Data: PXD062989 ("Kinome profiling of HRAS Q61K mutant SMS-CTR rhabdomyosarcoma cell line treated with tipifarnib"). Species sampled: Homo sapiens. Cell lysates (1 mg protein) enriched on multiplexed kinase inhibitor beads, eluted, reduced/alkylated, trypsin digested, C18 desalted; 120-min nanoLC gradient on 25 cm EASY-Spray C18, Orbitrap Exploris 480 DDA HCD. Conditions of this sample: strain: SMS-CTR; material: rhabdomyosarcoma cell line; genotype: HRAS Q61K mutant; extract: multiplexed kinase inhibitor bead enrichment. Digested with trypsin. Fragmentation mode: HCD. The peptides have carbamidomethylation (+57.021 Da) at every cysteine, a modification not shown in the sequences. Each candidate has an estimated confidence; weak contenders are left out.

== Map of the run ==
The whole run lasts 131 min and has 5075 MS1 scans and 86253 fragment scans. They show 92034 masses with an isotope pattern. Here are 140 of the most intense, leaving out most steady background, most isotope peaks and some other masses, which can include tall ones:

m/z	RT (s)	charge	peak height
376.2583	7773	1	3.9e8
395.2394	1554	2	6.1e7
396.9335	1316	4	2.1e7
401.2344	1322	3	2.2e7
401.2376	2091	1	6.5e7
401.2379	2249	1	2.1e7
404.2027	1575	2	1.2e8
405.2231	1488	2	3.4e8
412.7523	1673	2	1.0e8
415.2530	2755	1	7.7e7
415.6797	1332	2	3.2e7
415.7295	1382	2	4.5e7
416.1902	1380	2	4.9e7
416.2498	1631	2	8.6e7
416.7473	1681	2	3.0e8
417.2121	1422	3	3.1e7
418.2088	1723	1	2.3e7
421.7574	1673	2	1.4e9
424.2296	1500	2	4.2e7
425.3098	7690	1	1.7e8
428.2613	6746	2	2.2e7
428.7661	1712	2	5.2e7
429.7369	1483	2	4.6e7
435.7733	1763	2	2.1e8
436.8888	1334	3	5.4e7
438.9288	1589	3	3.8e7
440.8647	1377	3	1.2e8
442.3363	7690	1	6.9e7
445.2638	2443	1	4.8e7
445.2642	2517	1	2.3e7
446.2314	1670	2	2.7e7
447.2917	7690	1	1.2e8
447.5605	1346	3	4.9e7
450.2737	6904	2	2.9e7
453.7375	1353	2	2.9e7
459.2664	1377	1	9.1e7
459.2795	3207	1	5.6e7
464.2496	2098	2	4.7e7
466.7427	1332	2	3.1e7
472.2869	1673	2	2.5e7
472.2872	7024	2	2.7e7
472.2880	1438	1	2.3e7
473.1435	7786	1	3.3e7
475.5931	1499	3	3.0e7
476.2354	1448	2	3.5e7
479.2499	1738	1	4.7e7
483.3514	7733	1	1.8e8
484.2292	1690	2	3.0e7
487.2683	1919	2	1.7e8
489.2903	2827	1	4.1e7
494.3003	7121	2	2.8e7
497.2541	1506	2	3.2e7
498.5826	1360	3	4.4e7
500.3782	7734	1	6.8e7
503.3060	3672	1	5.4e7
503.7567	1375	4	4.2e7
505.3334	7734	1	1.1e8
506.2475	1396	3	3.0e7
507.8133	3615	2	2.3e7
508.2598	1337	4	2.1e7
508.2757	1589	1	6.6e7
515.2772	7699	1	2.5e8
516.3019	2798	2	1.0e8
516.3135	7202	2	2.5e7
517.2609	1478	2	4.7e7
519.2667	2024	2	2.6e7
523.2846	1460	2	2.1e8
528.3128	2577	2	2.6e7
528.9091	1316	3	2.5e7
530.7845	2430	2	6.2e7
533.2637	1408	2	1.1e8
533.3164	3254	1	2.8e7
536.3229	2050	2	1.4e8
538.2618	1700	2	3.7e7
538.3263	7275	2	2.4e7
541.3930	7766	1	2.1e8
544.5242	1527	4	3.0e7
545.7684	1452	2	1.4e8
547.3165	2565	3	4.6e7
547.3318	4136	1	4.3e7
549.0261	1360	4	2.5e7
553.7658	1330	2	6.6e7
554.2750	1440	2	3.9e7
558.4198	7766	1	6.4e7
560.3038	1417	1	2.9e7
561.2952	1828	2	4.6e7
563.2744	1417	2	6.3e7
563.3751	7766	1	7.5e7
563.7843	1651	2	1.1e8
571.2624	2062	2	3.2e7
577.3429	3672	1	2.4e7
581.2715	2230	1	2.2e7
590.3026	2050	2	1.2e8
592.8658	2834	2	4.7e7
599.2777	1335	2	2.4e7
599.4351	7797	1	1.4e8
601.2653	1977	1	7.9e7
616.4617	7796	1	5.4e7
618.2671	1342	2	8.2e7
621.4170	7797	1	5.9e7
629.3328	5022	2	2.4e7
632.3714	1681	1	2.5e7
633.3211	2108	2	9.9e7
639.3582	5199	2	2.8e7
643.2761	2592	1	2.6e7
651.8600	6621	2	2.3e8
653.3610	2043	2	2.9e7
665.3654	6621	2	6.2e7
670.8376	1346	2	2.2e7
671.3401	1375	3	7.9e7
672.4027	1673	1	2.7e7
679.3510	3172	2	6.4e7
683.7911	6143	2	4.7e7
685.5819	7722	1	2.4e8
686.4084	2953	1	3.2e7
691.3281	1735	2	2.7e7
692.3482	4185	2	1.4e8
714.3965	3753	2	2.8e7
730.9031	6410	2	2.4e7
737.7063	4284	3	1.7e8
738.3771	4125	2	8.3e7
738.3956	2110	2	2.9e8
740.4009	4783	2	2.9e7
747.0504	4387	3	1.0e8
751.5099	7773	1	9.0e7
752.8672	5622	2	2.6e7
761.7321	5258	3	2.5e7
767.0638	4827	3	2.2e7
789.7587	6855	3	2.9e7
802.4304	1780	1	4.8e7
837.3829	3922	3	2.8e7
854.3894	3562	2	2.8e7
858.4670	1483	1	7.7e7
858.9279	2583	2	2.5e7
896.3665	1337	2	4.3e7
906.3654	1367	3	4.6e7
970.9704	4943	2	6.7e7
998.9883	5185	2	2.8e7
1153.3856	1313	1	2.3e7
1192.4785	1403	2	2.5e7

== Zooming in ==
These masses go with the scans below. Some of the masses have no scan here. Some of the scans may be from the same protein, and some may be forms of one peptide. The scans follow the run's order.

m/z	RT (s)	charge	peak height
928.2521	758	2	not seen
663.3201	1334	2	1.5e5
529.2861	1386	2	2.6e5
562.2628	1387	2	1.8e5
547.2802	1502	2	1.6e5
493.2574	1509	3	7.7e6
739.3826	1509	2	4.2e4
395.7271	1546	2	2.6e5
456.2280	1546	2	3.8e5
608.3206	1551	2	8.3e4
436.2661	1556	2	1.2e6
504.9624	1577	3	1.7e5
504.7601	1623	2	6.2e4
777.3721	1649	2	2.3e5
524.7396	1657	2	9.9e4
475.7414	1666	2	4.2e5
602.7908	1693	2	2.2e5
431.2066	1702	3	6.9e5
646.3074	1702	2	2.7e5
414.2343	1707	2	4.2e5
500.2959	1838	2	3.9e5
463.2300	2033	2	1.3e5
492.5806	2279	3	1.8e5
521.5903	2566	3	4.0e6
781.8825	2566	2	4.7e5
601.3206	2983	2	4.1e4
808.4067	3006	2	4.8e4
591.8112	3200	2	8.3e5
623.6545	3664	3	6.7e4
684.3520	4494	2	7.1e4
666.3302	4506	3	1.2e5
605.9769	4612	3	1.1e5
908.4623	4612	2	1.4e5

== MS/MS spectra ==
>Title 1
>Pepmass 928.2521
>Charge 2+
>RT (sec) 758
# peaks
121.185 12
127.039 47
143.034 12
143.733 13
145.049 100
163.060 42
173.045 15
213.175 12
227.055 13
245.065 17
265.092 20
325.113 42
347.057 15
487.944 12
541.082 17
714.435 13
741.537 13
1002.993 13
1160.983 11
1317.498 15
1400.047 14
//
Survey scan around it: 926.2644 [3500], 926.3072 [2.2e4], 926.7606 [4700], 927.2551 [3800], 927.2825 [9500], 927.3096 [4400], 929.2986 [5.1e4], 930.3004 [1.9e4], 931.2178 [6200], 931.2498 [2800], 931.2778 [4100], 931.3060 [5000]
Hits: no confident match

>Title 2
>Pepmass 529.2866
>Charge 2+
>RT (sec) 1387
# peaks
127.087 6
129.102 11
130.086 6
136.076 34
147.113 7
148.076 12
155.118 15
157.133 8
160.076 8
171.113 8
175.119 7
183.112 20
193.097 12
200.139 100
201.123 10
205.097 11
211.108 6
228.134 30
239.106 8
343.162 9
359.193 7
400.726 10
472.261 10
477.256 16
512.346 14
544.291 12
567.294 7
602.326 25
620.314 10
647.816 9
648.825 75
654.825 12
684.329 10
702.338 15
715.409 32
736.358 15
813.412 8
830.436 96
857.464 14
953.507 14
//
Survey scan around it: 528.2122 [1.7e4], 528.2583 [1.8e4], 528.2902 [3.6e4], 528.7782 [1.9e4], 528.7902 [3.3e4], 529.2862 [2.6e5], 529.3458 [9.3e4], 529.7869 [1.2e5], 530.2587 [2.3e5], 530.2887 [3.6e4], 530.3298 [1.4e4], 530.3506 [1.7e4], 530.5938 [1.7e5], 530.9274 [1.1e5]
Hits: {"NLDISRPDK": "99%"}
From: Dolichyl-diphosphooligosaccharide--protein glycosyltransferase subunit STT3A (STT3A, P46977)
Labelled peaks: y1 +K = 147.113; y3 +PD = 359.193; y5 +SR = 602.326; y6 +I = 715.409; y7 +D = 830.436; y8^2 +L = 472.261; b2 +NL = 228.134; b3 +D = 343.162; y1-18 = 129.102; y1-17 = 130.086; y7-17 = 813.412; b2-17 = 211.108; a2 = 200.139; int IS-18 = 183.112; int IS = 201.123

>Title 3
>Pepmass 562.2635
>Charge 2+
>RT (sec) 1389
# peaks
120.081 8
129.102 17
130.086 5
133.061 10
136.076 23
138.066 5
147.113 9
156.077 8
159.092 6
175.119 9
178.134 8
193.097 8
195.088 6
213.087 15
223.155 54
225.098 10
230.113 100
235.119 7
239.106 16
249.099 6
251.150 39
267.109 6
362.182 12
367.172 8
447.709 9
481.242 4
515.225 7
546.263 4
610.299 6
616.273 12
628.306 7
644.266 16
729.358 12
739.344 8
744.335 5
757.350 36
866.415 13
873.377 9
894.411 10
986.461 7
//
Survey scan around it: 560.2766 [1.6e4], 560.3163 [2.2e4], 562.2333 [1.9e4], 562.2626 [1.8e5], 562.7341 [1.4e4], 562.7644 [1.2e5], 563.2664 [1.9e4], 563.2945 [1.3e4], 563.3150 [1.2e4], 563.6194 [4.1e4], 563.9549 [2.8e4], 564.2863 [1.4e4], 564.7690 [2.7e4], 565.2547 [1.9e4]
Hits: {"HLETFEHPN": "99%"}
From: Cyclin-dependent kinase 6 (CDK6, Q00534)
Labelled peaks: y1 +N = 133.061; y2 +P = 230.113; y3 +H = 367.172; y6 +TFE = 744.335; y7 +E = 873.377; y8 +L = 986.461; b2 +HL = 251.150; b4 +ET = 481.242; b5 +F = 628.306; b6 +E = 757.350; b7 +H = 894.411; b7^2 = 447.709; y2-17 = 213.087; b3-18 = 362.182; b5-18 = 610.299; b6-18 = 739.344; a2 = 223.155; a6 = 729.358; a7 = 866.415; int HP = 235.119; int EH-18 = 249.099; int EH = 267.109; int TFEH = 515.225; imm(F) = 120.081

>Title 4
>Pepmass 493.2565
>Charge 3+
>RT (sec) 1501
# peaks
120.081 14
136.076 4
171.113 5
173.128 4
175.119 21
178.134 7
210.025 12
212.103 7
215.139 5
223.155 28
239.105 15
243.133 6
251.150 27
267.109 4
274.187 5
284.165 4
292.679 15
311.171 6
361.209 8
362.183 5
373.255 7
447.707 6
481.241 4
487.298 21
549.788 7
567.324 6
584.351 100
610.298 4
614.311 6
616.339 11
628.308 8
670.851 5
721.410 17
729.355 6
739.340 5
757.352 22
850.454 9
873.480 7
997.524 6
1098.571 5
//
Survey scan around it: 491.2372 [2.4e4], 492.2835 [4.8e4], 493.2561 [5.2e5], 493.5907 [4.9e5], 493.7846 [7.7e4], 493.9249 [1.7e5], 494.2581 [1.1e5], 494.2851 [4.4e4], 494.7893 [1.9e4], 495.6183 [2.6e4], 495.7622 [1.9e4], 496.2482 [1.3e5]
Relative to scan 3, this peptide measures about 354.24 Da heavier. Shared peaks include that scan's b2, b4, b5, b6 and b7^2. Shifted by that mass: scan 3's y1 to 487.298 (y4 here), y2 to 584.351 (y5 here), y3 to 721.410 (y6 here), y6 to 1098.571 (y9 here).
Hits: {"HLETFEHPNVVR": "99%"}
From: Cyclin-dependent kinase 6 (CDK6, Q00534)
Labelled peaks: y1 +R = 175.119; y2 +V = 274.187; y3 +V = 373.255; y4 +N = 487.298; y5 +P = 584.351; y5^2 = 292.679; y6 +H = 721.410; y6^2 = 361.209; y7 +E = 850.454; y8 +F = 997.524; y9 +T = 1098.571; y9^2 = 549.788; y10^2 +E = 614.311; y11^2 +L = 670.851; b2 +HL = 251.150; b4 +ET = 481.241; b5 +F = 628.308; b6 +E = 757.352; b7^2 +H = 447.707; y5-17 = 567.324; y5-17^2 = 284.165; b3-18 = 362.183; b5-18 = 610.298; b6-18 = 739.340; a2 = 223.155; a6 = 729.355; int PN = 212.103; int LE-28 = 215.139; int LE = 243.133; int EH = 267.109; int PNV = 311.171; imm(F) = 120.081

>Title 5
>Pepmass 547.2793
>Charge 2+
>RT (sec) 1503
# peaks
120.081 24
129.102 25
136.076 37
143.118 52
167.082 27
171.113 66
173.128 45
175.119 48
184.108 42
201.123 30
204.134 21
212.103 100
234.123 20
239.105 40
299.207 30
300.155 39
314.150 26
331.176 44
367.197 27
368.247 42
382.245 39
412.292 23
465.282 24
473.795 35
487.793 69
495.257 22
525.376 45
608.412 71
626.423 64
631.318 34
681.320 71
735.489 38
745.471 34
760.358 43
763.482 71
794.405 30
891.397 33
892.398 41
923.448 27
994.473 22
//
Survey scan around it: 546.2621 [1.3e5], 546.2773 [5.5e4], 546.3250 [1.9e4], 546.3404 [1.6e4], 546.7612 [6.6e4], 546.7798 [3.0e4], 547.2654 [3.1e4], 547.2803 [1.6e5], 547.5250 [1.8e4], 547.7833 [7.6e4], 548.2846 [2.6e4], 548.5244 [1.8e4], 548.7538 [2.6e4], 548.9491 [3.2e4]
Hits: {"VAEIGEGAYGK": "99%"}
From: Cyclin-dependent kinase 6 (CDK6, Q00534)
Labelled peaks: y2 +GK = 204.134; y3 +Y = 367.197; y5 +GA = 495.257; y7 +GE = 681.320; y8 +I = 794.405; y9 +E = 923.448; y10 +A = 994.473; b2 +VA = 171.113; b3 +E = 300.155; y1-18 = 129.102; a2 = 143.118; imm(Y) = 136.076

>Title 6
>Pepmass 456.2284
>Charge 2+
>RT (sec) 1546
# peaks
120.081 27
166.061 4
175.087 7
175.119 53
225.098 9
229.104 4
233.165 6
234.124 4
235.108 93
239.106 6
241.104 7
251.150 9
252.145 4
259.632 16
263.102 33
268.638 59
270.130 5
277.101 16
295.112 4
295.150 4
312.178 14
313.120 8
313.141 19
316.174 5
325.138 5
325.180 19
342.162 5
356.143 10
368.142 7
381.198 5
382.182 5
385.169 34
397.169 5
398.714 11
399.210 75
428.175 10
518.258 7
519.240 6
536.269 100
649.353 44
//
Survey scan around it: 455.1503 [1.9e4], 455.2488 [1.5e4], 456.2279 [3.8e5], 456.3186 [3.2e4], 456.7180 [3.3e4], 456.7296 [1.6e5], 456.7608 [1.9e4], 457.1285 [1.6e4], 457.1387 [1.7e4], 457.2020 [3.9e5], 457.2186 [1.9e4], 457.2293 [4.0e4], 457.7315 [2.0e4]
Hits: {"DFLHSHR": "99%"}
From: Cyclin-dependent kinase 6 (CDK6, Q00534)
Labelled peaks: y1 +R = 175.119; y2 +H = 312.178; y3 +S = 399.210; y4 +H = 536.269; y4^2 = 268.638; y5 +L = 649.353; y5^2 = 325.180; y6^2 +F = 398.714; b2 +DF = 263.102; y2-17 = 295.150; y3-18 = 381.198; y3-17 = 382.182; y4-18 = 518.258; y4-17 = 519.240; y4-18^2 = 259.632; y5-18^2 = 316.174; a2 = 235.108; int HS = 225.098; int LH = 251.150; imm(F) = 120.081

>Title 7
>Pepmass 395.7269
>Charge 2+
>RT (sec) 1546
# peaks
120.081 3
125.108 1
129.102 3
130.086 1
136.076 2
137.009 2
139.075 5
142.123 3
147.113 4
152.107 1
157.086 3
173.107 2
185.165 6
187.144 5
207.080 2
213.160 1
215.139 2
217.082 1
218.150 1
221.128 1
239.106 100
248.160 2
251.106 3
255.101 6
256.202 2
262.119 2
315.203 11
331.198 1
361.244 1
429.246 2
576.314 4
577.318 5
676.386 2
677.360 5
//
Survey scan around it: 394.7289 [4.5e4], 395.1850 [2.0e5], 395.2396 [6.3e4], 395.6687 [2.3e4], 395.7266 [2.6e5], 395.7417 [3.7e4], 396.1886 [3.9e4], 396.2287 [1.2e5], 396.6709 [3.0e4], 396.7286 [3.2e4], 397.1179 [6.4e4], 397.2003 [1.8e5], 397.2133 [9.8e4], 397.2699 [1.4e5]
Hits: {"LTFNPAK": "99%"}
From: Cyclin-dependent kinase 6 (CDK6, Q00534)
Labelled peaks: y1 +K = 147.113; y2 +A = 218.150; y3 +P = 315.203; y4 +N = 429.246; y5 +F = 576.314; y6 +T = 677.360; b2 +LT = 215.139; y1-18 = 129.102; y1-17 = 130.086; a2 = 187.144; imm(F) = 120.081

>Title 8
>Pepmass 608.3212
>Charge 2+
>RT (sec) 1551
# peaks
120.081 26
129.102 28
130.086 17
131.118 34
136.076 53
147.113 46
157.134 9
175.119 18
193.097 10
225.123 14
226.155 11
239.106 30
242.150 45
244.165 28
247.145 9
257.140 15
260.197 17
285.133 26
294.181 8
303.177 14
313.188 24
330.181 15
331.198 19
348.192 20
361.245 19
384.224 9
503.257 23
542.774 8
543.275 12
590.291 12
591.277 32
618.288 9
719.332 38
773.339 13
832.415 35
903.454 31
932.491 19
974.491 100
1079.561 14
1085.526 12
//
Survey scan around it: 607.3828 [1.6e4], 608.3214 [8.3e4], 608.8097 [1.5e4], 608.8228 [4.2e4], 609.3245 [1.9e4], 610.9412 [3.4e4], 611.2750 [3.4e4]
Hits: {"LQAAITDAEQR": "99%"}
From: Keratin, type II cytoskeletal 78 (KRT78, Q8N1N4) (or a close relative), a common contaminant
Labelled peaks: y1 +R = 175.119; y2 +Q = 303.177; y4 +AE = 503.257; y5 +D = 618.288; y6 +T = 719.332; y7 +I = 832.415; y8 +A = 903.454; y9 +A = 974.491; b2 +LQ = 242.150; b3 +A = 313.188; b4 +A = 384.224; y10-17 = 1085.526; y10-18^2 = 542.774; b2-17 = 225.123

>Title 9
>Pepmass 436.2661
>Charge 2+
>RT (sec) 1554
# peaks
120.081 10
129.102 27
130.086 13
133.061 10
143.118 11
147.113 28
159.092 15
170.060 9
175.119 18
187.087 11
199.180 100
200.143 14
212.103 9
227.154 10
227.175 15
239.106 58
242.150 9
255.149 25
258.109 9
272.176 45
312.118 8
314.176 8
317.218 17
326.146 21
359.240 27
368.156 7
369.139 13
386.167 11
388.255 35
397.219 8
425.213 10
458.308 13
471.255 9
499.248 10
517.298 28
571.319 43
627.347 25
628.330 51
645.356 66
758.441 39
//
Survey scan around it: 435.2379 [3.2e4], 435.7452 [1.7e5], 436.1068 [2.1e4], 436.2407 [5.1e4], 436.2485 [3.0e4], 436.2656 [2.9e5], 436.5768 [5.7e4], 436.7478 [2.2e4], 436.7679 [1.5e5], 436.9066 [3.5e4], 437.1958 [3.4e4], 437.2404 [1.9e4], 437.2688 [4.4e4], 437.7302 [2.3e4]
Hits: {"LLQEAGIK": "99%"}
From: Bifunctional phosphoribosylaminoimidazole carboxylase/phosphoribosylaminoimidazole succinocarboxamide synthetase (PAICS, P22234)
Labelled peaks: y1 +K = 147.113; y3 +GI = 317.218; y4 +A = 388.255; y5 +E = 517.298; y6 +Q = 645.356; y7 +L = 758.441; b2 +LL = 227.175; y1-18 = 129.102; y1-17 = 130.086; y6-18 = 627.347; y6-17 = 628.330; y6-18^2 = 314.176; a2 = 199.180; int LQ = 242.150; int QE = 258.109; int QEAG = 386.167

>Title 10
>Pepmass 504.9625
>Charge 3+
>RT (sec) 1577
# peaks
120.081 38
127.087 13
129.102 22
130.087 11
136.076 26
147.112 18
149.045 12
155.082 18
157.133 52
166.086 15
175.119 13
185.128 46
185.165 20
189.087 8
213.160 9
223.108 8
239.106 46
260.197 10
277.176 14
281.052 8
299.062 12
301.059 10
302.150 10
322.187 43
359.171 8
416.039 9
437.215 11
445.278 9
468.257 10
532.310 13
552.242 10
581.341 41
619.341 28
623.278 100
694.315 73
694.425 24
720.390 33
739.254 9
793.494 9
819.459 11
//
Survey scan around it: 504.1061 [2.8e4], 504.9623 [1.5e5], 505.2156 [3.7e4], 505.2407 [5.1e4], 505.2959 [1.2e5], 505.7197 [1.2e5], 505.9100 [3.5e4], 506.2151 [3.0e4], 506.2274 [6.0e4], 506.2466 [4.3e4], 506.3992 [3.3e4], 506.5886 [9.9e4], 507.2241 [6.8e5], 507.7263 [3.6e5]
Hits: {"KPQNILVTSSGQIK": "99%"}
From: Cyclin-dependent kinase 6 (CDK6, Q00534)
Labelled peaks: y1 +K = 147.112; y2 +I = 260.197; y4 +GQ = 445.278; y5 +S = 532.310; y6 +S = 619.341; y7 +T = 720.390; y8 +V = 819.459; b4 = 468.257; b5 +I = 581.341; b6 +L = 694.425; b7 +V = 793.494; y1-18 = 129.102; y1-17 = 130.087

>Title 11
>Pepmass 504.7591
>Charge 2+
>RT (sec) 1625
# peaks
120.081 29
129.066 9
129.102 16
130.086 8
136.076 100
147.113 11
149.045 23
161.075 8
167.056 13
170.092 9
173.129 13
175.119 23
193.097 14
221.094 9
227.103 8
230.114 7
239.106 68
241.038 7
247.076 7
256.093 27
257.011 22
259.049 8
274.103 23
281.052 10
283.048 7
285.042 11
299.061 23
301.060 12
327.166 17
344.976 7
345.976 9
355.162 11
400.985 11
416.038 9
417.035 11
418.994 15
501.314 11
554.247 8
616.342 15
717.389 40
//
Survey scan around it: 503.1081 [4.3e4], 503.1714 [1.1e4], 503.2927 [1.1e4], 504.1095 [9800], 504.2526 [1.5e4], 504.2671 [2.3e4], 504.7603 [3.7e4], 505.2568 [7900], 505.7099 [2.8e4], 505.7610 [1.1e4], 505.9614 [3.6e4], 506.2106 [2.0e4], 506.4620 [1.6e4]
Hits: {"AGYTDNLVR": "99%"}
From: Small ribosomal subunit protein RACK1 (RACK1, P63244)
Labelled peaks: y1 +R = 175.119; y4 +NLV = 501.314; y5 +D = 616.342; y6 +T = 717.389; b2 +AG = 129.066; imm(Y) = 136.076

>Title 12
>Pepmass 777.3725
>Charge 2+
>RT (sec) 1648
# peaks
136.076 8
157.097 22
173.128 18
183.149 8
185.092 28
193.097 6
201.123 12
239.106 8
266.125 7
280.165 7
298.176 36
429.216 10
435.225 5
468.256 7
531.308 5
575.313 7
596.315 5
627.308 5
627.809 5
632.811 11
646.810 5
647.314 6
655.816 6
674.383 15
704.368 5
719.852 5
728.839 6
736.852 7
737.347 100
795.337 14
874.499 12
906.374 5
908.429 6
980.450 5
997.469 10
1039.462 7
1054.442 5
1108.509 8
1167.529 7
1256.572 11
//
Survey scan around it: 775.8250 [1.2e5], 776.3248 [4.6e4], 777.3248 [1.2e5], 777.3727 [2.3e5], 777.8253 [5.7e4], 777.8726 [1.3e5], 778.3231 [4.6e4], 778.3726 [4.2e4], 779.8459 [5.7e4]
Hits: {"SPIMQGNTEQHQLA": "90%"}
From: Cyclin-dependent kinase 9 (CDK9, P50750)
Labelled peaks: y4 = 468.256; y5 +Q = 596.315; y9 = 997.469; y11 +MQ = 1256.572; b2 +SP = 185.092; b3 +I = 298.176; b4 +M = 429.216; y9-17 = 980.450; y10-17 = 1108.509; b3-18 = 280.165; a2 = 157.097

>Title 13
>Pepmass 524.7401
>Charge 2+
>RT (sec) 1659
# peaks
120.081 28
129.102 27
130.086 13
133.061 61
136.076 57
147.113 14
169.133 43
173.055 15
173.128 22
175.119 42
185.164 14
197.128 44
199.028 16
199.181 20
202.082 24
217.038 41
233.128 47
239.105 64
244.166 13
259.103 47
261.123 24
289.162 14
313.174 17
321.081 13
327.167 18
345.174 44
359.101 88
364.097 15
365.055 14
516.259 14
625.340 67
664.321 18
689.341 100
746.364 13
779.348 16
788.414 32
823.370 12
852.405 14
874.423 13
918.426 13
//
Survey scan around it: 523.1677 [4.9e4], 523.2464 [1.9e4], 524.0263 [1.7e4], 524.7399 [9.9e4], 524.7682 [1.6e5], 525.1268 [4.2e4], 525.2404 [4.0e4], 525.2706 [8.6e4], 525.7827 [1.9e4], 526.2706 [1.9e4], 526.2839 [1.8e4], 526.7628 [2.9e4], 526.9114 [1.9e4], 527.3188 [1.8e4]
Hits: {"SNGLGPVM[+15.9949]SGN": "55%"}
From: Bifunctional phosphoribosylaminoimidazole carboxylase/phosphoribosylaminoimidazole succinocarboxamide synthetase (PAICS, P22234), if the peptide is right
Labelled peaks: y1 +N = 133.061; b2 +SN = 202.082; b3 +G = 259.103; b7 = 625.340; y2-17 = 173.055

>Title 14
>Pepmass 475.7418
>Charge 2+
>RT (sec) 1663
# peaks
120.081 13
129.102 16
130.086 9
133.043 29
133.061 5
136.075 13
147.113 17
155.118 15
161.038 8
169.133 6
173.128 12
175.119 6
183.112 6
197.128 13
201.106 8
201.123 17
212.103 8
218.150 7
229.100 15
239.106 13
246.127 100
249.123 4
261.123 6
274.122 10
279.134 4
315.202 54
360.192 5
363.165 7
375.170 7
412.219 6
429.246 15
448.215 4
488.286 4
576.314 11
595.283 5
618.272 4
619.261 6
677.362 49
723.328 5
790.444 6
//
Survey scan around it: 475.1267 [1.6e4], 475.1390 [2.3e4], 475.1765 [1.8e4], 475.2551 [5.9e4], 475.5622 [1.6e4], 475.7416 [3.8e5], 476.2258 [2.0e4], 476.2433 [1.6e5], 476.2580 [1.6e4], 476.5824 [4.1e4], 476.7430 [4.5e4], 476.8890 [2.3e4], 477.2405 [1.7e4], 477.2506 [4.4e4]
Compared with scan 7, this peptide measures about 160.03 Da heavier. Shared peaks include that scan's y1, y2, y3, y4, y5 and y6. Moved by the same mass: that scan's b2 to 375.170 (b3 here).
Hits: {"CLTFNPAK": "99%"}
From: Cyclin-dependent kinase 6 (CDK6, Q00534)
Labelled peaks: y1 +K = 147.113; y2 +A = 218.150; y3 +P = 315.202; y4 +N = 429.246; y5 +F = 576.314; y6 +T = 677.362; y7 +L = 790.444; b2 +CL = 274.122; b3 +T = 375.170; y1-18 = 129.102; y1-17 = 130.086; y2-17 = 201.123; y4-17 = 412.219; b5-18 = 618.272; a1 = 133.043; a2 = 246.127; int NP = 212.103; int TF = 249.123; int TFN = 363.165; imm(F) = 120.081

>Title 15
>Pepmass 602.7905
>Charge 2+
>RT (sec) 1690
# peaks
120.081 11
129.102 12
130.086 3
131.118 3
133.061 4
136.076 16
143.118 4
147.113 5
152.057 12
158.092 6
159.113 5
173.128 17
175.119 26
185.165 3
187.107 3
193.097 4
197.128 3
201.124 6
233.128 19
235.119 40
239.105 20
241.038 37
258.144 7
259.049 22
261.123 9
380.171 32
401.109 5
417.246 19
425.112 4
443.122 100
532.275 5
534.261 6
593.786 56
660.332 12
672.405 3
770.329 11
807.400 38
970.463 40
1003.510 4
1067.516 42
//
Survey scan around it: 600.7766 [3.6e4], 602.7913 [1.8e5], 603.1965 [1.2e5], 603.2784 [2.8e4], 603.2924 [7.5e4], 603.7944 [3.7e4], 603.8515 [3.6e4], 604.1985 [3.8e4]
Hits: {"HPYFQDLER": "99%"}
From: Cyclin-dependent kinase 6 (CDK6, Q00534)
Labelled peaks: y1 +R = 175.119; y3 +LE = 417.246; y4 +D = 532.275; y5 +Q = 660.332; y6 +F = 807.400; y7 +Y = 970.463; y8 +P = 1067.516; y8^2 = 534.261; b2 +HP = 235.119; y1-17 = 158.092; b3-18 = 380.171; b6-18 = 770.329; precursor-18^2 = 593.786; int PY-28 = 233.128; int PY = 261.123; imm(F) = 120.081; imm(Y) = 136.076

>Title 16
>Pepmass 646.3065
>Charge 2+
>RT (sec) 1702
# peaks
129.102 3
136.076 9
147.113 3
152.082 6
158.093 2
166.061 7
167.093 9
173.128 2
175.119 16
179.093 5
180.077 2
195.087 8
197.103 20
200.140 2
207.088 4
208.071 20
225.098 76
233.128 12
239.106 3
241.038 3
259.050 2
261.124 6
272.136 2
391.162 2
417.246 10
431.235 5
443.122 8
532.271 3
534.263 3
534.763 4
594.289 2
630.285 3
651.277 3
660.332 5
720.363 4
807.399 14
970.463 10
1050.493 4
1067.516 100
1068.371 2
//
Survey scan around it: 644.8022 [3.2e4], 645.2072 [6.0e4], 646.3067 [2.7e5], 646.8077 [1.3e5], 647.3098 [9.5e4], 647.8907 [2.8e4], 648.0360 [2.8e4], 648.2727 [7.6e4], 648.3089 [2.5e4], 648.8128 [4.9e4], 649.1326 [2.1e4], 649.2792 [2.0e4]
Relative to scan 15, this peptide measures about 87.03 Da heavier. Recurring here: that scan's y1, y3, y4, y5, y6, y7, y8 and y8^2.
Hits: {"SHPYFQDLER": "99%"}
From: Cyclin-dependent kinase 6 (CDK6, Q00534)
Labelled peaks: y1 +R = 175.119; y3 +LE = 417.246; y4 +D = 532.271; y5 +Q = 660.332; y6 +F = 807.399; y7 +Y = 970.463; y8 +P = 1067.516; y8^2 = 534.263; b2 +SH = 225.098; y1-17 = 158.093; y8-17 = 1050.493; b2-18 = 207.088; a2 = 197.103; int PY-28 = 233.128; int PY = 261.124; int FQD = 391.162; int PYFQD = 651.277; imm(Y) = 136.076

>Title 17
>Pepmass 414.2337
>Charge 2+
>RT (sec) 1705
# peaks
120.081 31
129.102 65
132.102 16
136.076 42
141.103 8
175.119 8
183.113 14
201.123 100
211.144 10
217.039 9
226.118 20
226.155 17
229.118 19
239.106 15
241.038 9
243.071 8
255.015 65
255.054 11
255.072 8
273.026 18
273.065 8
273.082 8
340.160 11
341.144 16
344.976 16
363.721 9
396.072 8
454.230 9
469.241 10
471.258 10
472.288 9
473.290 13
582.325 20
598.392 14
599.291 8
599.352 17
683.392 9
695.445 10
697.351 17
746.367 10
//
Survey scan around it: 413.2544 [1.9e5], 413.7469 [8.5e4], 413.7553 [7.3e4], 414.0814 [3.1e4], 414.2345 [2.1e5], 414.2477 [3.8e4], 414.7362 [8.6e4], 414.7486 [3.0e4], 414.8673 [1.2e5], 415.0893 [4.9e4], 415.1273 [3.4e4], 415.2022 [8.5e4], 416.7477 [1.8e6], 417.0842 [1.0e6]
Hits: {"DLKPQNL": "30%", "DLKPQNI": "30%", "DIKPQNL": "30%"}
These differ only by I and L, which have the same mass.
From: Cyclin-dependent kinase 6 (CDK6, Q00534) (or a close relative)
Labelled peaks, taking the likeliest candidate: y1 +L = 132.102; y4 +PQN = 471.258; y5 +K = 599.352; b2 +DL = 229.118; b5 +KPQ = 582.325; y4-17 = 454.230; a2 = 201.123; int PQN = 340.160

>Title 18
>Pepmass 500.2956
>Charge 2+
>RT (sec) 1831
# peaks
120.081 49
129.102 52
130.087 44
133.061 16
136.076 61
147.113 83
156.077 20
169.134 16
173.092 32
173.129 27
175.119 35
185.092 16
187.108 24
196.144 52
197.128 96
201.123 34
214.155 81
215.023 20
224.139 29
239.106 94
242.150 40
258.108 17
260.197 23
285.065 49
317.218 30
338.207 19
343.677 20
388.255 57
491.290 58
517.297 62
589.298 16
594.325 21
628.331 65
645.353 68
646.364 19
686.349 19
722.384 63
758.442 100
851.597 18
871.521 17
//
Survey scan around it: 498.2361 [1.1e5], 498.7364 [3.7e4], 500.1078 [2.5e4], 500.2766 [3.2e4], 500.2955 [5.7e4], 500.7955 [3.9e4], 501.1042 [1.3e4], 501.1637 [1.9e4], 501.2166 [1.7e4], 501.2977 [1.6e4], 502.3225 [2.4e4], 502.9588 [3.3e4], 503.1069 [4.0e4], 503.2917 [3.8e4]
Relative to scan 9, this peptide measures about 128.06 Da heavier. Recurring here: scan 9's y1, y3, y4, y5, y6 and y7.
Hits: {"QLLQEAGIK": "99%"}
From: Bifunctional phosphoribosylaminoimidazole carboxylase/phosphoribosylaminoimidazole succinocarboxamide synthetase (PAICS, P22234)
Labelled peaks: y1 +K = 147.113; y2 +I = 260.197; y3 +G = 317.218; y4 +A = 388.255; y5 +E = 517.297; y6 +Q = 645.353; y7 +L = 758.442; y8 +L = 871.521; b2 +QL = 242.150; y1-18 = 129.102; y1-17 = 130.087; y6-17 = 628.331; b2-18 = 224.139; b3-17 = 338.207; b5-18 = 594.325; b7-18 = 722.384; a2 = 214.155; precursor-18^2 = 491.290; int QE = 258.108

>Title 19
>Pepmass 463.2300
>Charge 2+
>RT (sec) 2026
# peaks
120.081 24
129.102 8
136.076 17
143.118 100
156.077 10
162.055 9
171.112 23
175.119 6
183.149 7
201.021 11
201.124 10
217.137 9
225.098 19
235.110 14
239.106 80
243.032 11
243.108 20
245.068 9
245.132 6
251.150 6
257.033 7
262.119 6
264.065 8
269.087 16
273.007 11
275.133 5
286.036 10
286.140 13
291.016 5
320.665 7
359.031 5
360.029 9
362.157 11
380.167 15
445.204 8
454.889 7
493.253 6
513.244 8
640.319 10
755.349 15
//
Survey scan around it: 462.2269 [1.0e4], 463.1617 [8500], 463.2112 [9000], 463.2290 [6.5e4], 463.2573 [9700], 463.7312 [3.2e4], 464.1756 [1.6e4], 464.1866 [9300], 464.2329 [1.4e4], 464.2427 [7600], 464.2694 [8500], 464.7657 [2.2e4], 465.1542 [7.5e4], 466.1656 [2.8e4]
Hits: {"GLDFLHSH": "99%"}
From: Cyclin-dependent kinase 6 (CDK6, Q00534)
Labelled peaks: y1 +H = 156.077; y2 +S = 243.108; y3 +H = 380.167; y4 +L = 493.253; y5 +F = 640.319; y5^2 = 320.665; y6 +D = 755.349; b2 +GL = 171.112; b3 +D = 286.140; y2-18 = 225.098; y3-18 = 362.157; a2 = 143.118; int LH = 251.150; int DFLH = 513.244; imm(F) = 120.081

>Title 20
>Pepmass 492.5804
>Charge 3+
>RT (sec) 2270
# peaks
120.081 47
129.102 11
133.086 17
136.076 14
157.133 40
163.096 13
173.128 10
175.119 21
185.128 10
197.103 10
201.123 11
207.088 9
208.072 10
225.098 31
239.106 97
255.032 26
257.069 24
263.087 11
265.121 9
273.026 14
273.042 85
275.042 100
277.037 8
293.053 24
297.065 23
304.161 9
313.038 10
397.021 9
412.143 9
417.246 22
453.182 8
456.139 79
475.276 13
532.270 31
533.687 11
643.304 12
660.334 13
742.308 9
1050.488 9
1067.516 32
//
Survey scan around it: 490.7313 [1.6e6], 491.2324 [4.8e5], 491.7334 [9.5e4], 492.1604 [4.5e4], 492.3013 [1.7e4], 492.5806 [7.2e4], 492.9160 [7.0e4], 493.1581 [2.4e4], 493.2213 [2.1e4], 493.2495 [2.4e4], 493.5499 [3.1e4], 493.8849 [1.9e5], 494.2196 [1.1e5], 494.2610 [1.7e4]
Compared with scan 16, the neutral mass is about 184.12 Da heavier. The peaks in common include that scan's y1, y3, y4, y5 and y8.
Hits: {"ALSHPYFQDLER": "99%"}
From: Cyclin-dependent kinase 6 (CDK6, Q00534)
Labelled peaks: y1 +R = 175.119; y2 +E = 304.161; y3 +L = 417.246; y4 +D = 532.270; y5 +Q = 660.334; y8 +PYF = 1067.516; b2 +AL = 185.128; y5-17 = 643.304; y8-17 = 1050.488; a2 = 157.133; imm(F) = 120.081; imm(Y) = 136.076

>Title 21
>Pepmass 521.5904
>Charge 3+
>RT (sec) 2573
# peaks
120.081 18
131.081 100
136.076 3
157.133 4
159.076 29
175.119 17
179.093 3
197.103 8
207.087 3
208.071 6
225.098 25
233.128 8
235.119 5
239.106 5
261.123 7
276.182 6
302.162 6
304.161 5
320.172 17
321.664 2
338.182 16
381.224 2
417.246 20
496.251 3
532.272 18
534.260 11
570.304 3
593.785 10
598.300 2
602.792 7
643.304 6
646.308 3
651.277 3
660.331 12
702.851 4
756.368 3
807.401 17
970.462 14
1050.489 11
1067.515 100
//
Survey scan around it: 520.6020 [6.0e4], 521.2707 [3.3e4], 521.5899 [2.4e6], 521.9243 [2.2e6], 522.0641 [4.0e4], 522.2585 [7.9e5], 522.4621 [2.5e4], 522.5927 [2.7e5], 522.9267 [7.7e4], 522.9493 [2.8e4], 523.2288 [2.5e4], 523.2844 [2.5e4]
Against scan 20, the neutral mass is about 87.03 Da heavier. The peaks in common include scan 20's y1, y2, y3, y4, y5 and y8.
Hits: {"SALSHPYFQDLER": "99%"}
From: Cyclin-dependent kinase 6 (CDK6, Q00534)
Labelled peaks: y1 +R = 175.119; y2 +E = 304.161; y3 +L = 417.246; y4 +D = 532.272; y5 +Q = 660.331; y6 +F = 807.401; y7 +Y = 970.462; y8 +P = 1067.515; y8^2 = 534.260; y9^2 +H = 602.792; y10^2 +S = 646.308; y11^2 +L = 702.851; b2 +SA = 159.076; b5 +LSH = 496.251; b7 +PY = 756.368; y5-17 = 643.304; y5-18^2 = 321.664; y8-17 = 1050.489; y9-18^2 = 593.785; a2 = 131.081; int SH-28 = 197.103; int SH-18 = 207.087; int SH = 225.098; int PY-28 = 233.128; int HP = 235.119; int PY = 261.123; int LSH-18 = 320.172; int LSH = 338.182; int PYFQD = 651.277; imm(F) = 120.081; imm(Y) = 136.076

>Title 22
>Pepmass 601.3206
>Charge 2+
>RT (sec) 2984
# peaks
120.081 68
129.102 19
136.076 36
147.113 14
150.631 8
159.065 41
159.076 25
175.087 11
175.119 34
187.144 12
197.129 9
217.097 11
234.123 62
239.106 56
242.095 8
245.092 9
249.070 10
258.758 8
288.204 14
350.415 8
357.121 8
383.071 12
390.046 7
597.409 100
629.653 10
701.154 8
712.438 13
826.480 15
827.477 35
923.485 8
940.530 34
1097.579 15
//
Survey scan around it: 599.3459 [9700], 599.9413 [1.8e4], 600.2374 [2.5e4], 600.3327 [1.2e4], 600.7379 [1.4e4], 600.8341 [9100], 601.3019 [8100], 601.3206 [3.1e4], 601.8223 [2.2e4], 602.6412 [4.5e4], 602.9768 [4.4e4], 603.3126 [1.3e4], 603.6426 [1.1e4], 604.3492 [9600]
Hits: {"NFNNDPLVLR": "99%"}
From: DNA dC->dU-editing enzyme APOBEC-3B (APOBEC3B, Q9UH17)
Labelled peaks: y1 +R = 175.119; y2 +L = 288.204; y5 +PLV = 597.409; y6 +D = 712.438; y7 +N = 826.480; y8 +N = 940.530; b2-17 = 245.092; a2 = 234.123; imm(F) = 120.081

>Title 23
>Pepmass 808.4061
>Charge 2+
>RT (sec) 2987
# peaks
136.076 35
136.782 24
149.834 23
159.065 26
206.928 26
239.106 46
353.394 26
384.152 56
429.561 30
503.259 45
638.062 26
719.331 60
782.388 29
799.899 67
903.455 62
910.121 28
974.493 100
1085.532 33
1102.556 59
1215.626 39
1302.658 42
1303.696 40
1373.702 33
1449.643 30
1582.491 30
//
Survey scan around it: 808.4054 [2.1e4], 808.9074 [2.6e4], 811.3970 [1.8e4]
Against scan 8, the neutral mass is about 400.17 Da heavier. Recurring here: that scan's y4, y6, y8 and y9.
Hits: {"QNASLQAAITDAEQR": "99%"}
From: Keratin, type II cytoskeletal 78 (KRT78, Q8N1N4) (or a close relative), a common contaminant
Labelled peaks: y4 = 503.259; y6 +TD = 719.331; y8 +AI = 903.455; y9 +A = 974.493; y10 +Q = 1102.556; y11 +L = 1215.626; y12 +S = 1302.658; y13 +A = 1373.702; y10-17 = 1085.532; b4-17 = 384.152; precursor-17^2 = 799.899

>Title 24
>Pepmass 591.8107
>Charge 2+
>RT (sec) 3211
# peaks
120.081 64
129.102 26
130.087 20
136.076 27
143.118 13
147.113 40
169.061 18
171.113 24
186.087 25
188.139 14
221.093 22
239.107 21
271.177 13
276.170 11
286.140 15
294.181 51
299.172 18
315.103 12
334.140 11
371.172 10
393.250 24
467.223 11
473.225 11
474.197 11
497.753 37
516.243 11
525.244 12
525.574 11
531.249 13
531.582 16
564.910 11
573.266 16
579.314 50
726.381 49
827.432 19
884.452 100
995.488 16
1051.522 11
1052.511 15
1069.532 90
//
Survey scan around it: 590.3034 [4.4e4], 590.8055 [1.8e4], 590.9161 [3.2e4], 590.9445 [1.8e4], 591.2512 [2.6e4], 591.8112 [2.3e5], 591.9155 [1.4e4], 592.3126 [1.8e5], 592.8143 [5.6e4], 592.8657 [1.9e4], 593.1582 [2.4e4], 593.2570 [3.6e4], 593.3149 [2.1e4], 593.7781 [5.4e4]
Hits: {"IGQGTFGEVFK": "99%"}
From: Cyclin-dependent kinase 9 (CDK9, P50750)
Labelled peaks: y1 +K = 147.113; y2 +F = 294.181; y3 +V = 393.250; y5 +GE = 579.314; y6 +F = 726.381; y7 +T = 827.432; y8 +G = 884.452; y10 +GQ = 1069.532; b2 +IG = 171.113; b3 +Q = 299.172; y1-18 = 129.102; y1-17 = 130.087; y2-18 = 276.170; y9-17 = 995.488; y9-18^2 = 497.753; y10-18 = 1051.522; y10-17 = 1052.511; a2 = 143.118; a3 = 271.177; int GQ = 186.087; int GEV = 286.140; int FGE = 334.140; imm(F) = 120.081

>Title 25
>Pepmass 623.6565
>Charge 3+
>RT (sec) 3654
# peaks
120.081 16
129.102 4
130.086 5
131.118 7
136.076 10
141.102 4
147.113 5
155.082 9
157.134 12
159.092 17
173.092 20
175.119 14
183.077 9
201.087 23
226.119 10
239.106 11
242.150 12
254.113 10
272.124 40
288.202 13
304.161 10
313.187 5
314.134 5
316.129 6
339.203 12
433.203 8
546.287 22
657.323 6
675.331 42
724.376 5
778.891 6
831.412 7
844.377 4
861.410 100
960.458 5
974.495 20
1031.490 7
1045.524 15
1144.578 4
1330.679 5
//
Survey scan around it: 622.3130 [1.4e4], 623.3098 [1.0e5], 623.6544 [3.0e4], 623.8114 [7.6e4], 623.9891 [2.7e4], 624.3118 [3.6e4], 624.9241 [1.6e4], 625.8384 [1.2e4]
Hits: {"LQAPESVLAEHYQDLR": "99%"}
From: Nucleoside diphosphate kinase, mitochondrial (NME4, O00746)
Labelled peaks: y1 +R = 175.119; y2 +L = 288.202; y6 = 831.412; y7 +E = 960.458; y8 +A = 1031.490; y9 +L = 1144.578; y11 +SV = 1330.679; y13^2 +PE = 778.891; b2 +LQ = 242.150; b3 +A = 313.187; y11-17^2 = 657.323; imm(Y) = 136.076

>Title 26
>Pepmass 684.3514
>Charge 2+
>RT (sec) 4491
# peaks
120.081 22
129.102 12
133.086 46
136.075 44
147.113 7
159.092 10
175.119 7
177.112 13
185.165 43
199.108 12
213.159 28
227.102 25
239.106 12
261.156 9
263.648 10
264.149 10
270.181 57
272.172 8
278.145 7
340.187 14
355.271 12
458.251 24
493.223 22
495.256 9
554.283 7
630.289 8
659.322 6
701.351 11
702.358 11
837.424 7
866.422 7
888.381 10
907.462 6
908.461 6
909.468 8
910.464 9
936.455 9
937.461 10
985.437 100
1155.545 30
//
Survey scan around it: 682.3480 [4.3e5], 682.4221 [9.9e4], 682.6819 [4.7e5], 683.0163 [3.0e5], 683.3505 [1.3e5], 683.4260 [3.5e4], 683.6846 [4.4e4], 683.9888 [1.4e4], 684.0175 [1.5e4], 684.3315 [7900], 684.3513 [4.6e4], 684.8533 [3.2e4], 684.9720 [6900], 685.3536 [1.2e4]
Hits: {"VIGLPGEEDWPR": "99%"}
From: Cyclin-dependent kinase 6 (CDK6, Q00534)
Labelled peaks: y1 +R = 175.119; y2 +P = 272.172; y3 +W = 458.251; y7 = 888.381; y8 +P = 985.437; y8^2 = 493.223; y10 +GL = 1155.545; b2 +VI = 213.159; b3 +G = 270.181; a2 = 185.165; imm(W) = 159.092

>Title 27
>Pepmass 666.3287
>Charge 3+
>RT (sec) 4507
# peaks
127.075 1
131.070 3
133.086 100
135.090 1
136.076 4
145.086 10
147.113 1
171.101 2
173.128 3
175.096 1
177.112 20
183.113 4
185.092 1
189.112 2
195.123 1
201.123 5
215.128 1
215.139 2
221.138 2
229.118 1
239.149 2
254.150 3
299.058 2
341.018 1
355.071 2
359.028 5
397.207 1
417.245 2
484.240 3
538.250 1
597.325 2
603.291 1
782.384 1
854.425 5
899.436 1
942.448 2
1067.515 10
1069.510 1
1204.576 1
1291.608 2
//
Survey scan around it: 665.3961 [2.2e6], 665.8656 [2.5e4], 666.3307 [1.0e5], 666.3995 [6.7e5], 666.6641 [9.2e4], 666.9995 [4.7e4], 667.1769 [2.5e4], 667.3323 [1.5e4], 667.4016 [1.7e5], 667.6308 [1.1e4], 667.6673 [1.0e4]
Hits: {"ISAYSALSHPYFQDLER": "90%"}
From: Cyclin-dependent kinase 6 (CDK6, Q00534)
Labelled peaks: y3 +LER = 417.245; y8 = 1067.515; y9 +H = 1204.576; y10 +S = 1291.608; y16^2 = 942.448; b2 +IS = 201.123; b2-18 = 183.113; b3-18 = 254.150; a2 = 173.128; imm(Y) = 136.076

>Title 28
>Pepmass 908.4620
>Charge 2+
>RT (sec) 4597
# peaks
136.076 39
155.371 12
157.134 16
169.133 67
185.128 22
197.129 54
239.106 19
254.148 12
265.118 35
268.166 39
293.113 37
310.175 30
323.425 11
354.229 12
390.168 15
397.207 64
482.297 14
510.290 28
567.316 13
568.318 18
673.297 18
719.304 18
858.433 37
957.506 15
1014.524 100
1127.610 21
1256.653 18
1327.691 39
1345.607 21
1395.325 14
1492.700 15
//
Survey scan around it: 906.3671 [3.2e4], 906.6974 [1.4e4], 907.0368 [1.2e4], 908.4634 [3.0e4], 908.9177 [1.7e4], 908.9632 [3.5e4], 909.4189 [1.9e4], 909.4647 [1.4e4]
Hits: {"YEPVAEIGVGAYGTVYK": "99%"}
From: Cyclin-dependent kinase 4 (CDK4, P11802)
Labelled peaks: y2 +YK = 310.175; y4 +TV = 510.290; y5 +G = 567.316; y8 +GAY = 858.433; y9 +V = 957.506; y10 +G = 1014.524; y11 +I = 1127.610; y12 +E = 1256.653; y13 +A = 1327.691; b2 +YE = 293.113; b3 +P = 390.168; a2 = 265.118; int PV-28 = 169.133; int PV = 197.129; int PVA = 268.166; int EPVA = 397.207; imm(Y) = 136.076

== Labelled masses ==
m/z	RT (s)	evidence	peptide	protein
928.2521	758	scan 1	unlabelled	-
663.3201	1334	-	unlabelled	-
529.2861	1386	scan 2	NLDISRPDK	STT3A
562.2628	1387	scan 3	HLETFEHPN	CDK6
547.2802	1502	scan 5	VAEIGEGAYGK	CDK6
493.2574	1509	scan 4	HLETFEHPNVVR	CDK6
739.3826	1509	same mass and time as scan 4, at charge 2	HLETFEHPNVVR	CDK6
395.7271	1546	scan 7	LTFNPAK	CDK6
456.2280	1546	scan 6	DFLHSHR	CDK6
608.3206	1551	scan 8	LQAAITDAEQR	KRT78 (or a close relative), a contaminant
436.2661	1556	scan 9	LLQEAGIK	PAICS
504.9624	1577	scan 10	KPQNILVTSSGQIK	CDK6
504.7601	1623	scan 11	AGYTDNLVR	RACK1
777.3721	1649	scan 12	SPIMQGNTEQHQLA	CDK9
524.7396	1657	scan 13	SNGLGPVM[+15.9949]SGN (uncertain)	PAICS, if the peptide is right
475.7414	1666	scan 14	CLTFNPAK	CDK6
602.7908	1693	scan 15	HPYFQDLER	CDK6
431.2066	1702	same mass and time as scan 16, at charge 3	SHPYFQDLER	CDK6
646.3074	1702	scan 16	SHPYFQDLER	CDK6
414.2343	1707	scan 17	DLKPQNL (I or L uncertain)	CDK6 (or a close relative)
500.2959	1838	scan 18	QLLQEAGIK	PAICS
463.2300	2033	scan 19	GLDFLHSH	CDK6
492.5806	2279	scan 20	ALSHPYFQDLER	CDK6
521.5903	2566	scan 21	SALSHPYFQDLER	CDK6
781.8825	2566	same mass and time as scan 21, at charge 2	SALSHPYFQDLER	CDK6
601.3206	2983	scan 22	NFNNDPLVLR	APOBEC3B
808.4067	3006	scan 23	QNASLQAAITDAEQR	KRT78 (or a close relative), a contaminant
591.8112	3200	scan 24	IGQGTFGEVFK	CDK9
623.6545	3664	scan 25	LQAPESVLAEHYQDLR	NME4
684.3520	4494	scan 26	VIGLPGEEDWPR	CDK6
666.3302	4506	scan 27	ISAYSALSHPYFQDLER	CDK6
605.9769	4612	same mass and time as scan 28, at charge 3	YEPVAEIGVGAYGTVYK	CDK4
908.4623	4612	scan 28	YEPVAEIGVGAYGTVYK	CDK4

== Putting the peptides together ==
- Scans 3, 4, 5, 6, 7, 10, 14, 15, 16, 17, 19, 20, 21, 26 and 27: 15 peptides of Cyclin-dependent kinase 6 (CDK6, Q00534). These scans cover residues 16-26, 67-78, 132-140, 145-160, 234-245, 280-287 and 289-305 of its 326 residues. 1 of the peptides could also come from a close relative.
- Scans 8 and 23: 2 peptides of Keratin, type II cytoskeletal 78 (KRT78, Q8N1N4), a common contaminant. These scans cover residues 349-363 of its 520 residues.
- Scans 9 and 18: 2 peptides of Bifunctional phosphoribosylaminoimidazole carboxylase/phosphoribosylaminoimidazole succinocarboxamide synthetase (PAICS, P22234). These scans cover residues 66-74 of its 425 residues. Scan 13 may belong here too.
- Scans 12 and 24: 2 peptides of Cyclin-dependent kinase 9 (CDK9, P50750). These scans cover residues 25-35 and 226-239 of its 372 residues.